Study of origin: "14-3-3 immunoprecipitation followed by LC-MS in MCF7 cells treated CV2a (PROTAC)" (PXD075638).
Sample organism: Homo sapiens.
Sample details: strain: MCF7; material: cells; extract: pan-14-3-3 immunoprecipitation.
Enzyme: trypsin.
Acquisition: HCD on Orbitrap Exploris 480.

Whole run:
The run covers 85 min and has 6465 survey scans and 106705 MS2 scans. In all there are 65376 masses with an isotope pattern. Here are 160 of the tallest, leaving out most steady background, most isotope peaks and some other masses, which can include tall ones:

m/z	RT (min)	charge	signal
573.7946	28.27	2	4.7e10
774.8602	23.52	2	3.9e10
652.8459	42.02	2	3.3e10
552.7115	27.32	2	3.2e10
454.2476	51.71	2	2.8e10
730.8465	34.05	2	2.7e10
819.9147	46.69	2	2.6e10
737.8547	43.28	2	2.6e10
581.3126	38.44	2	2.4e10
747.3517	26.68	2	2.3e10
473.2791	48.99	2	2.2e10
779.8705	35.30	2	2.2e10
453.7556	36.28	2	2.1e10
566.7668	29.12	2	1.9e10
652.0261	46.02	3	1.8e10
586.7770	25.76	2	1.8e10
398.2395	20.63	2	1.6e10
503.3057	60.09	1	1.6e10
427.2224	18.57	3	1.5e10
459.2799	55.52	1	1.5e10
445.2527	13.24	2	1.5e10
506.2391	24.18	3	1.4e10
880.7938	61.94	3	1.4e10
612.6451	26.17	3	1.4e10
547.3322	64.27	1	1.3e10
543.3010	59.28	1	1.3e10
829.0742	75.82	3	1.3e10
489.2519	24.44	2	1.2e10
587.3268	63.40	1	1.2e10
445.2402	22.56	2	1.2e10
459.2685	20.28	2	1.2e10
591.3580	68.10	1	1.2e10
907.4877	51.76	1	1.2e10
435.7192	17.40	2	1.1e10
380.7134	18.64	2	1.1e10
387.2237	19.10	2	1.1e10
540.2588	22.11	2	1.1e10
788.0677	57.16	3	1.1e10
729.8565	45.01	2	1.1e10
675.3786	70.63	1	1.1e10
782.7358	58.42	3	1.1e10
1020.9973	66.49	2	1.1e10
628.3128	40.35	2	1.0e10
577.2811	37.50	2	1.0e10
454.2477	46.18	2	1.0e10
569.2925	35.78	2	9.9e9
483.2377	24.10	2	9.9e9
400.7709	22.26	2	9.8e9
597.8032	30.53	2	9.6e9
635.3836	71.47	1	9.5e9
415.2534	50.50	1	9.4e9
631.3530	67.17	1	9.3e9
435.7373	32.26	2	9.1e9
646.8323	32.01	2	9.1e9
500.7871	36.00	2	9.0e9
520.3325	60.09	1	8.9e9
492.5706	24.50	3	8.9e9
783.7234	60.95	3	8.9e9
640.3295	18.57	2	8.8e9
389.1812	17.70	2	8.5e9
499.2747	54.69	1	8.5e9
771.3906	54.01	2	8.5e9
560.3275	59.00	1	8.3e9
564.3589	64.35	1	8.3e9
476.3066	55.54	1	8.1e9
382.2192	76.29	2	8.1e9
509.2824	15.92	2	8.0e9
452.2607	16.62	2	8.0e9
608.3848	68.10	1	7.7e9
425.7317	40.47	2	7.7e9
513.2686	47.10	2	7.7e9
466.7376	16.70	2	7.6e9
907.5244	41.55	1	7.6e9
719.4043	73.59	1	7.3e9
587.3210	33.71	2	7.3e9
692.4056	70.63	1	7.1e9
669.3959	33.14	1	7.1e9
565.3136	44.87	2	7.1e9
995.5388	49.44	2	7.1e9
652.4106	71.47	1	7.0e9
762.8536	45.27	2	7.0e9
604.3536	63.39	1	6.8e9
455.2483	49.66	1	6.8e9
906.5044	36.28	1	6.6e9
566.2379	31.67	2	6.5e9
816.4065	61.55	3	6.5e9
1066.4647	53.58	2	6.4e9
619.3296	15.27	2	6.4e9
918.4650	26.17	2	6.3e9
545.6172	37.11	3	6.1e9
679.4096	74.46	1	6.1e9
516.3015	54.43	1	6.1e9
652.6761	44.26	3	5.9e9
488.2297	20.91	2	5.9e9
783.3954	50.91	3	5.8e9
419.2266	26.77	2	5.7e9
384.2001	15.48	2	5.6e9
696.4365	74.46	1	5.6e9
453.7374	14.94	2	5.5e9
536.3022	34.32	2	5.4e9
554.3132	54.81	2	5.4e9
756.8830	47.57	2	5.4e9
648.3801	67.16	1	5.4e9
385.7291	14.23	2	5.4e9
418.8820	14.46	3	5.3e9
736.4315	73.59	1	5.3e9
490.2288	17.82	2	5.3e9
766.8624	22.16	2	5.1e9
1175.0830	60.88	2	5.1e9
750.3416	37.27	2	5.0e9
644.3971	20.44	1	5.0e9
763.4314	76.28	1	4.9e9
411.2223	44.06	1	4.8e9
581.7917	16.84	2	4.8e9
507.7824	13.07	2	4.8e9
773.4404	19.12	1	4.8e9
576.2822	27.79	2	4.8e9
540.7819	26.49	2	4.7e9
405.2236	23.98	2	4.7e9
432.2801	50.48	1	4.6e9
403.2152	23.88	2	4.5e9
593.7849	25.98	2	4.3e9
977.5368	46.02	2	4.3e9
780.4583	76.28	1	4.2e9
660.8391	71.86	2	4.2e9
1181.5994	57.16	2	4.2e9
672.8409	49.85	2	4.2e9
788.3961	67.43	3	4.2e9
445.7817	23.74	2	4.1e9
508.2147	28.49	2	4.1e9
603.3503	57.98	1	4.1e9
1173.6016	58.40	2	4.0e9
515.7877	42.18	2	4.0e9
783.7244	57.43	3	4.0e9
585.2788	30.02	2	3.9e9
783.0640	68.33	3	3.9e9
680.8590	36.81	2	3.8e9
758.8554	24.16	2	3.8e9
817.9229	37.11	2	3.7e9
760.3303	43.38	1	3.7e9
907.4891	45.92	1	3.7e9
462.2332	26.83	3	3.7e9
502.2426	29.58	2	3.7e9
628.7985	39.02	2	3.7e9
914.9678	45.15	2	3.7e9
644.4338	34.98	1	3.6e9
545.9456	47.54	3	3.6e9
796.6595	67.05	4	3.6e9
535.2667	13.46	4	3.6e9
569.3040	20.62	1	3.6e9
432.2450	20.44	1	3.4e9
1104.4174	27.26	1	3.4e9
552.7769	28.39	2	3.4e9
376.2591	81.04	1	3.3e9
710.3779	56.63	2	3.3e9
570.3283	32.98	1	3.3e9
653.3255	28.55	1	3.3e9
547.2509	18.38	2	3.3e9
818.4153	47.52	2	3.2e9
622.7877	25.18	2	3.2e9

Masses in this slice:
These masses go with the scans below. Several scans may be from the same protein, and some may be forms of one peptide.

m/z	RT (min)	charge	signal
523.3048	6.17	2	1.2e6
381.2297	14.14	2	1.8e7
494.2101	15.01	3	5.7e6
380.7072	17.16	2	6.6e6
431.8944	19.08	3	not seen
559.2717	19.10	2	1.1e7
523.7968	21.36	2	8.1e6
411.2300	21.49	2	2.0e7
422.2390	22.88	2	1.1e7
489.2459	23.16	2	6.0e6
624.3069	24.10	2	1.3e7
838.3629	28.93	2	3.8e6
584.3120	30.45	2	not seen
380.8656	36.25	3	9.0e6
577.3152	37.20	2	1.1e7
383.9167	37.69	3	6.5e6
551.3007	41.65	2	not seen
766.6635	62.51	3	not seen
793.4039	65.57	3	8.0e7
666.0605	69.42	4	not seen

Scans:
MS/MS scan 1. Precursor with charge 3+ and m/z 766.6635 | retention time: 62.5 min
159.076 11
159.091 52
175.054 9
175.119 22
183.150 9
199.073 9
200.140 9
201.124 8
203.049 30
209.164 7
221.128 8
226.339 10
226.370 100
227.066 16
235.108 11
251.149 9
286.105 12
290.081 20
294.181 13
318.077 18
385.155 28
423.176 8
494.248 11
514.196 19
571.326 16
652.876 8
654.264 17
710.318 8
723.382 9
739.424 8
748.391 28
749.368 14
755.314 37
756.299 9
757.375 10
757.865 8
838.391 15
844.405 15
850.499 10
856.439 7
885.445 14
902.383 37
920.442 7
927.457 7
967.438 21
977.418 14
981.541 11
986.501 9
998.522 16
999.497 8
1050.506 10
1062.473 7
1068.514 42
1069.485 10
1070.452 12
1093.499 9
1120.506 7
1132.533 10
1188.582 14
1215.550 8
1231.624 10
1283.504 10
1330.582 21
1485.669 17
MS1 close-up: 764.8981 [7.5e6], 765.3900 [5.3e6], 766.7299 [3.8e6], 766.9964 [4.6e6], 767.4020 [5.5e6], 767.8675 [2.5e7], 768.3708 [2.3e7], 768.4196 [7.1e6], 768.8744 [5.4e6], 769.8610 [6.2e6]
Potential peptides:
#1 SAWSEDHPVC[+57.0215]NLFTC[+57.0215]GFDR - fairly confident, 90%
From: WD repeat-containing protein 37 (WDR37, Q9Y2I8)
Ions assigned: 175.119 [y1], 654.264 [y5], 755.314 [y6], 902.383 [y7], 1485.669 [y12], 977.418 [y16^2], 1070.452 [y17^2], 159.076 [b2], 1283.504 [b11], 159.091 [imm. W]

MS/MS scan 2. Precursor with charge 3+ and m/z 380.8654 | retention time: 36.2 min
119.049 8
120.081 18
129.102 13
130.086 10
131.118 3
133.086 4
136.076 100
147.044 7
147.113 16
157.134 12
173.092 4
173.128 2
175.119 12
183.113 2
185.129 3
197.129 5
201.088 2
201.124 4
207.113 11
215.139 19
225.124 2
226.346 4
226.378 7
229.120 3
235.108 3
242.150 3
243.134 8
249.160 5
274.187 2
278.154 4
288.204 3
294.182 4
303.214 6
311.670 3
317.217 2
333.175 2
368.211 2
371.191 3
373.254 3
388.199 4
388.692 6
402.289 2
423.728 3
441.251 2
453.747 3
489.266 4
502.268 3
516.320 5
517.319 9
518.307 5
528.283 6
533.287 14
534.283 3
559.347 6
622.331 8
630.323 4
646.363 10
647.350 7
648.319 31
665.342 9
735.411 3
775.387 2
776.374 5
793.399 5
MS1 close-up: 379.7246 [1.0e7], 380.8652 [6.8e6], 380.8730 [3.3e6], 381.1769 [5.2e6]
Potential peptides:
#1 YALQHSFFK - confident, 99%
From: Dual specificity tyrosine-phosphorylation-regulated kinase 1A (DYRK1A, Q13627)
Ions assigned: 147.113 [y1], 294.182 [y2], 441.251 [y3], 528.283 [y4], 665.342 [y5], 333.175 [y5^2], 793.399 [y6], 453.747 [y7^2], 489.266 [y8^2], 235.108 [b2], 129.102 [y1-H2O], 130.086 [y1-NH3], 648.319 [y5-NH3], 775.387 [y6-H2O], 776.374 [y6-NH3], 388.199 [y6-H2O^2], 388.692 [y6-NH3^2], 207.113 [a2], 157.134 [internal AL-CO], 185.129 [internal AL], 242.150 [internal LQ], 120.081 [imm. F], 136.076 [imm. Y]

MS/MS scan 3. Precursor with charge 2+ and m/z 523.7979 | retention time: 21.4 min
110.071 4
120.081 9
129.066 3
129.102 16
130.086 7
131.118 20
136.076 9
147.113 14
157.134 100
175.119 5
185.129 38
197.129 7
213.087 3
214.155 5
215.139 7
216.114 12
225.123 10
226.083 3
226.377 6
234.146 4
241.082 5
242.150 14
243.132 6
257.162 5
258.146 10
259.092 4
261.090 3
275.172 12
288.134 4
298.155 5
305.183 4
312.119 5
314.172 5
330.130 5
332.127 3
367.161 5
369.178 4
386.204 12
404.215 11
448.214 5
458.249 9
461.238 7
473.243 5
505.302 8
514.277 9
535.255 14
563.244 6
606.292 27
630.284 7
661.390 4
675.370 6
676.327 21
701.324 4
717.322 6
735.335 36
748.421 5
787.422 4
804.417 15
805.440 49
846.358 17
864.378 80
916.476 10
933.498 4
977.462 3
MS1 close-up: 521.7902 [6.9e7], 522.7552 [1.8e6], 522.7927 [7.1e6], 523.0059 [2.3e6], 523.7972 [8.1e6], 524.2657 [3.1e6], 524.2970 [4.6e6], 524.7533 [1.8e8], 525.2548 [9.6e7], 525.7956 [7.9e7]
Potential peptides:
#1 LQGSGVSLASK - confident, 99%
From: Neuroblast differentiation-associated protein AHNAK (AHNAK, Q09666)
Ions assigned: 147.113 [y1], 234.146 [y2], 305.183 [y3], 505.302 [y5], 661.390 [y7], 748.421 [y8], 805.440 [y9], 933.498 [y10], 242.150 [b2], 386.204 [b4], 129.102 [y1-H2O], 130.086 [y1-NH3], 916.476 [y10-NH3], 458.249 [y10-H2O^2], 225.123 [b2-NH3], 369.178 [b4-NH3], 214.155 [a2]
Looks chimeric with: ALEEAMEQK (2+), giving 185.129 [b2], 275.172 [y2], 314.172 [b3], 404.215 [y3], 535.255 [y4], 606.292 [y5], 735.335 [y6], 864.378 [y7], 977.462 [y8]

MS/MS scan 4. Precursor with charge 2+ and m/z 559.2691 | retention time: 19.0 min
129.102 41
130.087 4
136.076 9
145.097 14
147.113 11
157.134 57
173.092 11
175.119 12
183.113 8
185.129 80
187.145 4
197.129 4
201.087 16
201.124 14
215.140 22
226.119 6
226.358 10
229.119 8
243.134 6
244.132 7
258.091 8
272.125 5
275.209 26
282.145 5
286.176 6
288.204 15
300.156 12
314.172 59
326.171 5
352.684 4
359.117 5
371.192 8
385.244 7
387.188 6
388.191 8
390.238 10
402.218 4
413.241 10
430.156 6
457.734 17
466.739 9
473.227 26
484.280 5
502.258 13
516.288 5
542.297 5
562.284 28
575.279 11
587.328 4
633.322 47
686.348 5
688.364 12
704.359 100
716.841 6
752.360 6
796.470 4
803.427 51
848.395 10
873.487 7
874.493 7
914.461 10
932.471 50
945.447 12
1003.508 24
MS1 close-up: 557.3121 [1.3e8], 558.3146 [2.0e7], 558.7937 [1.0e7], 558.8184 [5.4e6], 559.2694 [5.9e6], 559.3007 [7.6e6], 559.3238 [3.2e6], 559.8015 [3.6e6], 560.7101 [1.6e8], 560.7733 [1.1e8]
Potential peptides:
#1 TAPC[+57.0215]ISESPR - fairly confident, 90%
From: GAS2-like protein 3 (GAS2L3, Q86XJ1)
Ions assigned: 175.119 [y1], 575.279 [y5], 688.364 [y6], 848.395 [y7], 945.447 [y8], 473.227 [y8^2], 173.092 [b2], 145.097 [a2]

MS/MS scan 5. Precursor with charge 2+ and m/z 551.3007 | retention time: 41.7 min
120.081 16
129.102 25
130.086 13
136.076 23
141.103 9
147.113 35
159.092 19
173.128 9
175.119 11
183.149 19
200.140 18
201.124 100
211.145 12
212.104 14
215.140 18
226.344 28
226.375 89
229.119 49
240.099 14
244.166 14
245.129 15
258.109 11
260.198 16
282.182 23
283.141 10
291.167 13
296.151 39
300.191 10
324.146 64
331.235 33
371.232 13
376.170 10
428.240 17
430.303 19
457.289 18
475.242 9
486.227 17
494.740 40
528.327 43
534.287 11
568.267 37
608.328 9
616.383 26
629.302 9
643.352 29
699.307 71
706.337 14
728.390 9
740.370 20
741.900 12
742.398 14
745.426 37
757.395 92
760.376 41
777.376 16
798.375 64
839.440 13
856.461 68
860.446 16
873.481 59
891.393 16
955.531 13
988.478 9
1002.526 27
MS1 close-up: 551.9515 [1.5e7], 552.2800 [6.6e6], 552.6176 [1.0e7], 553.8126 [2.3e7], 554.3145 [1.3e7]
Potential peptides:
#1 VEQEWVAIK - confident, 99%
From: Dual specificity tyrosine-phosphorylation-regulated kinase 1A (DYRK1A, Q13627)
Ions assigned: 147.113 [y1], 260.198 [y2], 331.235 [y3], 430.303 [y4], 616.383 [y5], 745.426 [y6], 873.481 [y7], 1002.526 [y8], 229.119 [b2], 129.102 [y1-H2O], 130.086 [y1-NH3], 856.461 [y7-NH3], 428.240 [y7-H2O^2], 201.124 [a2], 159.092 [imm. W]
Looks chimeric with: HWPFMVVNDAGRPK (3+), giving 244.166 [y2], 324.146 [b2], 457.289 [y4], 528.327 [y5], 568.267 [b4], 643.352 [y6], 699.307 [b5], 757.395 [y7], 798.375 [b6], 955.531 [y9]

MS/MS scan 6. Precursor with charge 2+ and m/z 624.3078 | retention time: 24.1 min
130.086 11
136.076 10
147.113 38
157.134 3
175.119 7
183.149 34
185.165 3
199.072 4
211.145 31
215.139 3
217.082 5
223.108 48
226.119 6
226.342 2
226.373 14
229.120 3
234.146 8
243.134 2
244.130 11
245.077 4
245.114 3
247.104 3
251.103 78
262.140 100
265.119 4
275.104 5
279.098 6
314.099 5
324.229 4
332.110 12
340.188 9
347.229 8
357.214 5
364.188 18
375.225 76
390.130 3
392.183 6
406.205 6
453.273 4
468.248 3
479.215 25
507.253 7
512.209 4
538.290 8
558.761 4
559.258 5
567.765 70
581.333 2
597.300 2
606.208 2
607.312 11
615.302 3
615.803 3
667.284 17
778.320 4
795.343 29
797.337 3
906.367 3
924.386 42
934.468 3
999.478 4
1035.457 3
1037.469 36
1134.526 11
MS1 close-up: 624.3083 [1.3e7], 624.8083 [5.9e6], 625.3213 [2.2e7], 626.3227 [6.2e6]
Potential peptides:
#1 LPLEQC[+57.0215]TGSSR - confident, 99%
From: Cadherin EGF LAG seven-pass G-type receptor 2 (CELSR2, Q9HCU4)
Ions assigned: 175.119 [y1], 406.205 [y4], 507.253 [y5], 667.284 [y6], 795.343 [y7], 924.386 [y8], 1037.469 [y9], 1134.526 [y10], 567.765 [y10^2], 211.145 [b2], 324.229 [b3], 453.273 [b4], 581.333 [b5], 778.320 [y7-NH3], 906.367 [y8-H2O], 558.761 [y10-H2O^2], 183.149 [a2], 615.302 [prec-H2O^2], 340.188 [internal PLE], 468.248 [internal PLEQ], 559.258 [y10-H2O^2 M+1], 615.803 [prec-H2O^2 M+1]

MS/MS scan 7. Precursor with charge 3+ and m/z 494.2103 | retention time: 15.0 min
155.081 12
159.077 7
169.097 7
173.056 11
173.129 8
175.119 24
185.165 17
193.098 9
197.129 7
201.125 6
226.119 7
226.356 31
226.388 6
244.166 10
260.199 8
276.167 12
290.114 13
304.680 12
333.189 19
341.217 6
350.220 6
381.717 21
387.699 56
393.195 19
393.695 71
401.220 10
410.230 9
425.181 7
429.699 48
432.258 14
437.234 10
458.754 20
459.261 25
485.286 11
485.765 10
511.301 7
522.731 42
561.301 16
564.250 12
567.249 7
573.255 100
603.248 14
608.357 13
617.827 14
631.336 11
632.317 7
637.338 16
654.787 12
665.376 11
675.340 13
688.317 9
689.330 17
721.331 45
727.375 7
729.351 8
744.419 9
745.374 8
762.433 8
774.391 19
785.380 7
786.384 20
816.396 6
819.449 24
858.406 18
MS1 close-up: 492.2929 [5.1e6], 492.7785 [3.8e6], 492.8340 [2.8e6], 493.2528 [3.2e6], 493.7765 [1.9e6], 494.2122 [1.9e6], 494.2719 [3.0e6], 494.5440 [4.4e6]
Potential peptides:
#1 DGYTGEHC[+57.0215]EVSAR - confident, 99%
From: Cadherin EGF LAG seven-pass G-type receptor 2 (CELSR2, Q9HCU4)
Ions assigned: 175.119 [y1], 333.189 [y3], 432.258 [y4], 561.301 [y5], 721.331 [y6], 429.699 [y7^2], 522.731 [y9^2], 573.255 [y10^2], 654.787 [y11^2], 173.056 [b2], 564.250 [y10-H2O^2], 425.181 [internal TGEH]
Looks chimeric with: APGPGPPPAAR (2+), giving 169.097 [b2], 226.119 [b3], 511.301 [y5], 608.357 [y6], 665.376 [y7], 819.449 [y9]

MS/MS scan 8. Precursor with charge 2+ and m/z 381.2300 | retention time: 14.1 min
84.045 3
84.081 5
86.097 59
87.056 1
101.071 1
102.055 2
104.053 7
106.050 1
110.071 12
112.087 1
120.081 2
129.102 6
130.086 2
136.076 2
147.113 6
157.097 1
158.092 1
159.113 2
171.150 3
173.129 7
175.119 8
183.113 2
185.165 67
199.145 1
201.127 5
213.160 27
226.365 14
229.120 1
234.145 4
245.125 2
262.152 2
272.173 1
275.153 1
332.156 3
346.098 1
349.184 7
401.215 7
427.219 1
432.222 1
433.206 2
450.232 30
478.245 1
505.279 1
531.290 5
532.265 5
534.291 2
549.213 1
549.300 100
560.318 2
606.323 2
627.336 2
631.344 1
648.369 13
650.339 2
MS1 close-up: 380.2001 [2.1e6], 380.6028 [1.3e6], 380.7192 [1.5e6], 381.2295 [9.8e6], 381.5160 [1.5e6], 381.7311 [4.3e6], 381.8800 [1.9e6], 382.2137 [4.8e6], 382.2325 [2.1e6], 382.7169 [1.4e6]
Potential peptides:
#1 LVVTSSR - confident, 99%
From: WD repeat-containing protein 37 (WDR37, Q9Y2I8)
Ions assigned: 175.119 [y1], 262.152 [y2], 349.184 [y3], 450.232 [y4], 549.300 [y5], 275.153 [y5^2], 648.369 [y6], 213.160 [b2], 158.092 [y1-NH3], 245.125 [y2-NH3], 332.156 [y3-NH3], 432.222 [y4-H2O], 433.206 [y4-NH3], 531.290 [y5-H2O], 631.344 [y6-NH3], 185.165 [a2], 171.150 [internal VV-CO], 199.145 [internal VV], 86.097 [imm. L/I], 112.087 [imm. R-NH3]

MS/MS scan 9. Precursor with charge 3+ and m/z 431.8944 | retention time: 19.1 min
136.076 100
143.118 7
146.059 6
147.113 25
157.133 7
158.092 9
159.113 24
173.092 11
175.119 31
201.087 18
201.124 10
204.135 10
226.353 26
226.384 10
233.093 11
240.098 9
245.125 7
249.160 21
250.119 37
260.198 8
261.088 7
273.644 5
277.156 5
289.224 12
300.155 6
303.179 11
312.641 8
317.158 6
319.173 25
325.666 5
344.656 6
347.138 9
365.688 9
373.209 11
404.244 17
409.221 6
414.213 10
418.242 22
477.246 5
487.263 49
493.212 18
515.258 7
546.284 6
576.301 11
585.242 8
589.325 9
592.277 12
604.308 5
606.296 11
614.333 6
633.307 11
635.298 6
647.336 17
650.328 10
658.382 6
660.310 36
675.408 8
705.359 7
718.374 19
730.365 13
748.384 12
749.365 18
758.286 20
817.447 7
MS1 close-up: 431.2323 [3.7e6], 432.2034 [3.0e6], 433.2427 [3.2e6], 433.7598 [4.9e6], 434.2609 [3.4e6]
Potential peptides:
#1 LIADYAC[+57.0215]ALQR - doubtful, 35%
From: Protein Aster-C (GRAMD1C, Q8IYS0), if the peptide is right
Ions assigned: 175.119 [y1], 303.179 [y2], 718.374 [y6], 576.301 [b5], 647.336 [b6], 158.092 [y1-NH3], 300.155 [internal IAD], 136.076 [imm. Y]

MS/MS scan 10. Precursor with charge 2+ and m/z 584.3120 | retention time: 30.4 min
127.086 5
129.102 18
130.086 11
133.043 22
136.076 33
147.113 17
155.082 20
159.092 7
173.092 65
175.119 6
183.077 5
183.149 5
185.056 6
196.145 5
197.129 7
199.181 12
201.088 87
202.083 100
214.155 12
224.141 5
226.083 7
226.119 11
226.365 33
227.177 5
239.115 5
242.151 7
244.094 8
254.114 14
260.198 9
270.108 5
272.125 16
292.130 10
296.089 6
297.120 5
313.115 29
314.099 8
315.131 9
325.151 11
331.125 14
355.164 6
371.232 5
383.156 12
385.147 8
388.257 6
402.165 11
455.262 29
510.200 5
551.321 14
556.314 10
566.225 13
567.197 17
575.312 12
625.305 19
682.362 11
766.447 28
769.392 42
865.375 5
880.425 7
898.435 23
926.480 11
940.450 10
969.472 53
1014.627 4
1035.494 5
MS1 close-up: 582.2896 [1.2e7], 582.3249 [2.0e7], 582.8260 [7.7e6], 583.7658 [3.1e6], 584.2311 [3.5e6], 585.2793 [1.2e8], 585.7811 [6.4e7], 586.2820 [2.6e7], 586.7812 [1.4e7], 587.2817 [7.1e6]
Potential peptides:
#1 QLC[+57.0215]PLTPGPGK - fairly confident, 90%
From: Phospholipid transfer protein C2CD2L (C2CD2L, O14523)
Ions assigned: 147.113 [y1], 455.262 [y5], 556.314 [y6], 766.447 [y8], 926.480 [y9], 242.151 [b2], 129.102 [y1-H2O], 130.086 [y1-NH3], 224.141 [b2-H2O], 214.155 [a2], 575.312 [prec-H2O^2], 133.043 [imm. C(cam)]
Looks chimeric with: AEAESMYQIK (2+), giving 201.088 [b2], 260.198 [y2], 272.125 [b3], 388.257 [y3], 551.321 [y4], 682.362 [y5], 769.392 [y6], 898.435 [y7], 969.472 [y8]

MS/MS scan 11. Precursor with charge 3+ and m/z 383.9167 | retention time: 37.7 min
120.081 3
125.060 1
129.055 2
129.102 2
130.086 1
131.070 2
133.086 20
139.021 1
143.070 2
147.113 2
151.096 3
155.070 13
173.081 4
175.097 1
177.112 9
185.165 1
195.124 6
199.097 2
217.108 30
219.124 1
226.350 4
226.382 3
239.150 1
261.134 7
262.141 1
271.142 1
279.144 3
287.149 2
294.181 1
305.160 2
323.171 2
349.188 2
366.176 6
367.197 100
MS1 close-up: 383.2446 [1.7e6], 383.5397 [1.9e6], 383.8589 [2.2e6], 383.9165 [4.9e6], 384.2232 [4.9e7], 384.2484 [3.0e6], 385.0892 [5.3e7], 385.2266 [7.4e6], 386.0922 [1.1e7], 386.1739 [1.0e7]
Potential peptides:
#1 VIRPPLLVDK - tentative, 60%
From: Pleckstrin homology domain-containing family G member 5 (PLEKHG5, O94827), if the peptide is right
Ions assigned: 147.113 [y1], 262.141 [y2], 129.102 [y1-H2O], 130.086 [y1-NH3], 185.165 [a2]

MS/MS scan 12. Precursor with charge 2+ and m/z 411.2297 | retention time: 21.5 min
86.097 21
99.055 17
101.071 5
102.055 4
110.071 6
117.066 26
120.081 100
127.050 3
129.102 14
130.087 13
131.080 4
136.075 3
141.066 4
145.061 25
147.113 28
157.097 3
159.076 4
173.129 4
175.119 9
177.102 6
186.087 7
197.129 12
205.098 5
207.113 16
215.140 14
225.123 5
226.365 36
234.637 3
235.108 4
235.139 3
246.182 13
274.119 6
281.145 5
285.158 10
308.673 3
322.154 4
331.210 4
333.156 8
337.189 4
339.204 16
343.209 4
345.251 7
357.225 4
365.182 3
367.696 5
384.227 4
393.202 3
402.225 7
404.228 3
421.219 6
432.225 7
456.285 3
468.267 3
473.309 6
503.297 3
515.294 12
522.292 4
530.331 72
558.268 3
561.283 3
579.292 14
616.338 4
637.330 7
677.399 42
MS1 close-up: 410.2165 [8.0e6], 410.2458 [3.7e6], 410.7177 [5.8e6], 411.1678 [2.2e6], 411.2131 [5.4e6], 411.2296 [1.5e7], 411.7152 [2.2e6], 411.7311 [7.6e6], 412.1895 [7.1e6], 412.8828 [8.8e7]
Potential peptides:
#1 GSFGQVVK - confident, 99%
From: Dual specificity tyrosine-phosphorylation-regulated kinase 1A (DYRK1A, Q13627) (or a close relative)
Ions assigned: 147.113 [y1], 246.182 [y2], 345.251 [y3], 473.309 [y4], 530.331 [y5], 677.399 [y6], 339.204 [y6^2], 145.061 [b2], 129.102 [y1-H2O], 130.087 [y1-NH3], 456.285 [y4-NH3], 127.050 [b2-H2O], 274.119 [b3-H2O], 558.268 [b6-H2O], 117.066 [a2], 402.225 [prec-H2O^2], 177.102 [internal FG-CO], 186.087 [internal GQ], 205.098 [internal FG], 207.113 [internal SF-CO], 235.108 [internal SF], 285.158 [internal GQV], 333.156 [internal FGQ], 384.227 [internal GQVV], 432.225 [internal FGQV], 101.071 [imm. Q], 120.081 [imm. F]

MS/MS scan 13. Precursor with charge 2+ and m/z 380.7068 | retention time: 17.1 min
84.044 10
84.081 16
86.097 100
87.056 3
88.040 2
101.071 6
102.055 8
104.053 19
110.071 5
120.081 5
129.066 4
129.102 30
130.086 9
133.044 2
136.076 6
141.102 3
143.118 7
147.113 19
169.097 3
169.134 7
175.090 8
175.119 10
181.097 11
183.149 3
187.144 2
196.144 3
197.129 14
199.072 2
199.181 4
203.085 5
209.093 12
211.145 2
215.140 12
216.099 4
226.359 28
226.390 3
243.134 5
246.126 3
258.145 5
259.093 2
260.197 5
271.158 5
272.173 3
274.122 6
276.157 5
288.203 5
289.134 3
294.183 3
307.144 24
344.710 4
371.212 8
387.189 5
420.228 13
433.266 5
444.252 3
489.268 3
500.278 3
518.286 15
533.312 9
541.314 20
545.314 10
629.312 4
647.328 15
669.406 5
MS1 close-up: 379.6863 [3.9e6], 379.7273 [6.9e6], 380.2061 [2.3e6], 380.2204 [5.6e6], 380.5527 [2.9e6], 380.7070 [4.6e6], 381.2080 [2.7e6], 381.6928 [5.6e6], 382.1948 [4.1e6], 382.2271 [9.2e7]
Potential peptides:
#1 TNPIGMK - leaning, 70%
From: Ubiquitin carboxyl-terminal hydrolase 32 (USP32, Q8NFA0) (or a close relative), if the peptide is right
Ions assigned: 147.113 [y1], 545.314 [y5], 216.099 [b2], 129.102 [y1-H2O], 130.086 [y1-NH3], 199.072 [b2-NH3], 84.081 [imm. K-NH3], 86.097 [imm. L/I], 87.056 [imm. N], 104.053 [imm. M]

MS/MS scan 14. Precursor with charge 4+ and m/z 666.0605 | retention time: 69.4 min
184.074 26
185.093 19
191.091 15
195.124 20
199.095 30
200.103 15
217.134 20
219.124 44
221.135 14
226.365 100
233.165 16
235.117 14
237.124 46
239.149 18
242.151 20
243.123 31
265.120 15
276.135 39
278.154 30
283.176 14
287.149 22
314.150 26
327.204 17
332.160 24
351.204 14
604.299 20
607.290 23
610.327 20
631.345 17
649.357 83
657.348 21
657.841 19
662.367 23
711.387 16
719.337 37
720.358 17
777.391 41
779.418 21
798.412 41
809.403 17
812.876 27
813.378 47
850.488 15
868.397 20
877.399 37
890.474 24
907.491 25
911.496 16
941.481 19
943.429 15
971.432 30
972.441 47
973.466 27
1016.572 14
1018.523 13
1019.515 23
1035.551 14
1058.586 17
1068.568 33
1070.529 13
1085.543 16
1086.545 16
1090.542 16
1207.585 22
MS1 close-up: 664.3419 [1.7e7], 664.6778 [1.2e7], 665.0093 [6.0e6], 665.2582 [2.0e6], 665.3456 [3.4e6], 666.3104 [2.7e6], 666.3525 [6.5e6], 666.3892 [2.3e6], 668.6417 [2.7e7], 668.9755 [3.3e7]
Potential peptides:
#1 FQPSFLGMESC[+57.0215]GIHETTFNSIMK - fairly confident, 90%
From: Actin, cytoplasmic 2 (ACTG1, P63261) (or a close relative)
Ions assigned: 278.154 [y2], 941.481 [y8], 1070.529 [y9], 1207.585 [y10], 604.299 [y10^2], 812.876 [y14^2], 877.399 [y15^2], 971.432 [y17^2], 276.135 [b2], 607.290 [b5], 777.391 [b7], 868.397 [y15-H2O^2], 314.150 [internal PSF-H2O], 332.160 [internal PSF], 813.378 [y14^2 M+1]

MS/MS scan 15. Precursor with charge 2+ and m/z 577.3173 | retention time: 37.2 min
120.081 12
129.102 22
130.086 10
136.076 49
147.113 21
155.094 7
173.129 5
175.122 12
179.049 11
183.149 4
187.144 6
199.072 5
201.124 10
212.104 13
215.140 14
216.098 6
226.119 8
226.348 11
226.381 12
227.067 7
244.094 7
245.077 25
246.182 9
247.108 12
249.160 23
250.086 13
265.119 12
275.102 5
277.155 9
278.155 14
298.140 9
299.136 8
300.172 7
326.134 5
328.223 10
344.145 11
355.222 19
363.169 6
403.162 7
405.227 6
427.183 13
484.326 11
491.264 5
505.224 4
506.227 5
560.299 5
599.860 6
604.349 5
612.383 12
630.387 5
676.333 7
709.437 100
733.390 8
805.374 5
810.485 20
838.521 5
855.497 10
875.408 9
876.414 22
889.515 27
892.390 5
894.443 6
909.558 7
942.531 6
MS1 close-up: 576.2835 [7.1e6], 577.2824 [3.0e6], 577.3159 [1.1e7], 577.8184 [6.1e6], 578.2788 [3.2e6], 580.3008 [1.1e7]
Potential peptides:
#1 EDVTPGAPVLR - confident, 99%
From: Cadherin EGF LAG seven-pass G-type receptor 2 (CELSR2, Q9HCU4)
Ions assigned: 175.122 [y1], 484.326 [y4], 612.383 [y6], 709.437 [y7], 355.222 [y7^2], 810.485 [y8], 909.558 [y9], 245.077 [b2], 344.145 [b3], 227.067 [b2-H2O], 326.134 [b3-H2O], 427.183 [b4-H2O], 226.119 [internal PGA]

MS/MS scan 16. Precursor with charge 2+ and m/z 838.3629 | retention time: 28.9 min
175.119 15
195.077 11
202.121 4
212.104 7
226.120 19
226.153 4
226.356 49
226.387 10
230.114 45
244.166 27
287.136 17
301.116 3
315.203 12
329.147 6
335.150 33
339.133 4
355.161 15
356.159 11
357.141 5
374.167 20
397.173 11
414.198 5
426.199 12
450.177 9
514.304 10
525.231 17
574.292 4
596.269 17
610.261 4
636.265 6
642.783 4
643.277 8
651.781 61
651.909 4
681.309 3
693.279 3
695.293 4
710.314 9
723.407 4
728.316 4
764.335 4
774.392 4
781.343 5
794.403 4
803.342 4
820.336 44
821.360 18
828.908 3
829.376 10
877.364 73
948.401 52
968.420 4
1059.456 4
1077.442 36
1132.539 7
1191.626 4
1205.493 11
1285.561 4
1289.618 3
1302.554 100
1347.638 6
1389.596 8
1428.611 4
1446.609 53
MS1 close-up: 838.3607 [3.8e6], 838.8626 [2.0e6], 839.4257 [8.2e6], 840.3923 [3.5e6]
Potential peptides:
#1 TQGSPQEAGPSWDC[+57.0215]R - confident, 99%
From: Pleckstrin homology domain-containing family G member 5 (PLEKHG5, O94827)
Ions assigned: 175.119 [y1], 335.150 [y2], 450.177 [y3], 820.336 [y6], 877.364 [y7], 948.401 [y8], 1077.442 [y9], 1205.493 [y10], 1302.554 [y11], 651.781 [y11^2], 1389.596 [y12], 695.293 [y12^2], 1446.609 [y13], 230.114 [b2], 287.136 [b3], 374.167 [b4], 728.316 [b7], 1428.611 [y13-H2O], 212.104 [b2-H2O], 356.159 [b4-H2O], 357.141 [b4-NH3], 710.314 [b7-H2O], 781.343 [b8-H2O], 202.121 [a2], 226.120 [internal PQ], 329.147 [internal QEA], 355.161 [internal PQE], 426.199 [internal PQEA]

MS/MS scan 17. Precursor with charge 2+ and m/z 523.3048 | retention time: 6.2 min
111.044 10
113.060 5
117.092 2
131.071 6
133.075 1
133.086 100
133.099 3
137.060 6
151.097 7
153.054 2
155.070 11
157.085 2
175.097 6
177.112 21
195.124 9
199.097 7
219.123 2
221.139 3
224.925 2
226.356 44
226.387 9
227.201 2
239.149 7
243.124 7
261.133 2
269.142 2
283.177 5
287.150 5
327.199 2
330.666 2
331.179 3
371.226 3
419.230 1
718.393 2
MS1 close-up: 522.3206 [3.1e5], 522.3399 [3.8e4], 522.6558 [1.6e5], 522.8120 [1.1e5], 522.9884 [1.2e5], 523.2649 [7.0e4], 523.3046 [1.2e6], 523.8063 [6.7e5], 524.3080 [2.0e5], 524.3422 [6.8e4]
Potential peptides: unknown

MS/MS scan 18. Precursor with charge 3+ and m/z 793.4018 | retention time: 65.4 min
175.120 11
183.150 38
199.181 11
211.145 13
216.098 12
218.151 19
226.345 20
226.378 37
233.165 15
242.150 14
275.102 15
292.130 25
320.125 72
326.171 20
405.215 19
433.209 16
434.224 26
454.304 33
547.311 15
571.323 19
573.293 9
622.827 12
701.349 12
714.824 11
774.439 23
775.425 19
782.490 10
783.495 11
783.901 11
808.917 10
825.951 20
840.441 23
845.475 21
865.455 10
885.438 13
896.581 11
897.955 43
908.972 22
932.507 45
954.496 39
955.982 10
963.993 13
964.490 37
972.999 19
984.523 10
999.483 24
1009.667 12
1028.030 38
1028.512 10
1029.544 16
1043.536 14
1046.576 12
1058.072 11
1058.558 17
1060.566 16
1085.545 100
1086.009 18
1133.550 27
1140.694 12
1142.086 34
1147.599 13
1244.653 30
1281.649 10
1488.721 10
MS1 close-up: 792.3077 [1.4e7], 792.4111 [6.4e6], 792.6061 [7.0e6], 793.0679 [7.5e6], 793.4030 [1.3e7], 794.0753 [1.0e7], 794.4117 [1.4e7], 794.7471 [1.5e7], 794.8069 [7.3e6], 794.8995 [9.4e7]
Potential peptides: unassigned

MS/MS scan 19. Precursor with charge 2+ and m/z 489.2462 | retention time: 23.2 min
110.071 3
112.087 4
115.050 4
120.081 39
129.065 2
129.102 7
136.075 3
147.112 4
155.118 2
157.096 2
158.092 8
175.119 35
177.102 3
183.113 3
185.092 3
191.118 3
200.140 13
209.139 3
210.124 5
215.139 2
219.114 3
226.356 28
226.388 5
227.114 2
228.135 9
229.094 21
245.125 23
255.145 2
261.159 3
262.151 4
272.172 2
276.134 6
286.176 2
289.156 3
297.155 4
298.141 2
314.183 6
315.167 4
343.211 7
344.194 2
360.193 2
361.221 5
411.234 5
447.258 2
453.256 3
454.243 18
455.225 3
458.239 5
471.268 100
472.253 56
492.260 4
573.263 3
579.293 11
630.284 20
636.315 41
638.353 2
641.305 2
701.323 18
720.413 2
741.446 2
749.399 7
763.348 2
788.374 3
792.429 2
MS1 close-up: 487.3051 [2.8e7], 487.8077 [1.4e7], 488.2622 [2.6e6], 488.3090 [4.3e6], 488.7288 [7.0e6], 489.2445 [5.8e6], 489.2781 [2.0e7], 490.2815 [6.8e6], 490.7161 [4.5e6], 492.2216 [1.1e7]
Potential peptides:
#1 GGNLGSMSVR - confident, 98%
From: GAS2-like protein 3 (GAS2L3, Q86XJ1)
Ions assigned: 175.119 [y1], 361.221 [y3], 492.260 [y4], 579.293 [y5], 636.315 [y6], 749.399 [y7], 115.050 [b2], 229.094 [b3], 158.092 [y1-NH3], 343.211 [y3-H2O], 344.194 [y3-NH3], 112.087 [imm. R-NH3]

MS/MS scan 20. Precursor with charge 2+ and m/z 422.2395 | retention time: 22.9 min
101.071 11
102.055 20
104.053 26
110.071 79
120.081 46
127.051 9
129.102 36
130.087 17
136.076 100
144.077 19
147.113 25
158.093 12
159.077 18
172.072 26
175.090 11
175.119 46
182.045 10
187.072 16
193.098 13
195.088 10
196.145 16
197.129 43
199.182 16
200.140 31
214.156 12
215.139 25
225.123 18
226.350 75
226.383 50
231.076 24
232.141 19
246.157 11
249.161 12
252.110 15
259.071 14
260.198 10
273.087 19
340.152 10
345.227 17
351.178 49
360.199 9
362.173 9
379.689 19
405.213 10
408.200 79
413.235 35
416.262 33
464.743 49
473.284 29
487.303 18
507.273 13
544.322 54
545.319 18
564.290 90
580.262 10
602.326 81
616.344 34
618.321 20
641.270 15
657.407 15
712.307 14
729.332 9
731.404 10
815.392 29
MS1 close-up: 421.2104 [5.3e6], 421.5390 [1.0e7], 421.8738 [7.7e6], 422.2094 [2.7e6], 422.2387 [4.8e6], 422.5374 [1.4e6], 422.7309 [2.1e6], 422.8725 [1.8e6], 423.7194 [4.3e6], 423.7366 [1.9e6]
Potential peptides:
#1 QLDAGLAR - fairly confident, 85%
#2 LQELNAR - doubtful, 10%
The evidence is split between these peptides.
From: Macrophage immunometabolism regulator (MACIR, Q96GV9)
Ions assigned (best match): 175.119 [y1], 246.157 [y2], 416.262 [y4], 487.303 [y5], 602.326 [y6], 158.093 [y1-NH3], 225.123 [b2-NH3], 340.152 [b3-NH3], 101.071 [a1], 214.156 [a2], 413.235 [prec-H2O^2]
Looks chimeric with: DAIAQAVR (2+), giving 187.072 [b2], 345.227 [y3], 473.284 [y4], 544.322 [y5], 657.407 [y6]

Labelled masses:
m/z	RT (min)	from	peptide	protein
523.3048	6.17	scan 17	no label	-
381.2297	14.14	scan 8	LVVTSSR	WDR37
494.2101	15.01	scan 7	DGYTGEHC[+57.0215]EVSAR	CELSR2
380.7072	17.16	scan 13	TNPIGMK (uncertain)	USP32 (or a close relative), if the peptide is right
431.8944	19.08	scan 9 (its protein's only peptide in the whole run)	LIADYAC[+57.0215]ALQR (only a guess)	GRAMD1C, if the peptide is right (rests on one peptide)
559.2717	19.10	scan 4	TAPC[+57.0215]ISESPR	GAS2L3
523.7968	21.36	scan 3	LQGSGVSLASK	AHNAK
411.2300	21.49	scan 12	GSFGQVVK	DYRK1A (or a close relative)
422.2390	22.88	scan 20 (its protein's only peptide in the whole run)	QLDAGLAR	MACIR (rests on one peptide)
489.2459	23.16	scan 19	GGNLGSMSVR	GAS2L3
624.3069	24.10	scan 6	LPLEQC[+57.0215]TGSSR	CELSR2
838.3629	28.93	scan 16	TQGSPQEAGPSWDC[+57.0215]R	PLEKHG5
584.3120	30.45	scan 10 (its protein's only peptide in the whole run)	QLC[+57.0215]PLTPGPGK	C2CD2L (rests on one peptide)
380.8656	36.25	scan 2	YALQHSFFK	DYRK1A
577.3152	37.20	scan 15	EDVTPGAPVLR	CELSR2
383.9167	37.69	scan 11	VIRPPLLVDK (uncertain)	PLEKHG5, if the peptide is right
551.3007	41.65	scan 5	VEQEWVAIK	DYRK1A
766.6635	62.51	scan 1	SAWSEDHPVC[+57.0215]NLFTC[+57.0215]GFDR	WDR37
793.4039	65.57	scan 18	no label	-
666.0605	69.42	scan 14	FQPSFLGMESC[+57.0215]GIHETTFNSIMK	ACTG1 (or a close relative)

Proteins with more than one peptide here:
- Scans 1 and 8: 2 peptides of WD repeat-containing protein 37 (WDR37, Q9Y2I8). These scans cover residues 337-343 and 460-478 of its 494 residues.
- Scans 2, 5 and 12: 3 peptides of Dual specificity tyrosine-phosphorylation-regulated kinase 1A (DYRK1A, Q13627). These scans cover residues 168-175, 180-188 and 472-480 of its 763 residues. 1 of the peptides could also come from a close relative.
- Scans 4 and 19: 2 peptides of GAS2-like protein 3 (GAS2L3, Q86XJ1). These scans cover residues 361-370 and 424-433 of its 694 residues.
- Scans 6, 7 and 15: 3 peptides of Cadherin EGF LAG seven-pass G-type receptor 2 (CELSR2, Q9HCU4). These scans cover residues 410-420, 1316-1328 and 2856-2866 of its 2923 residues.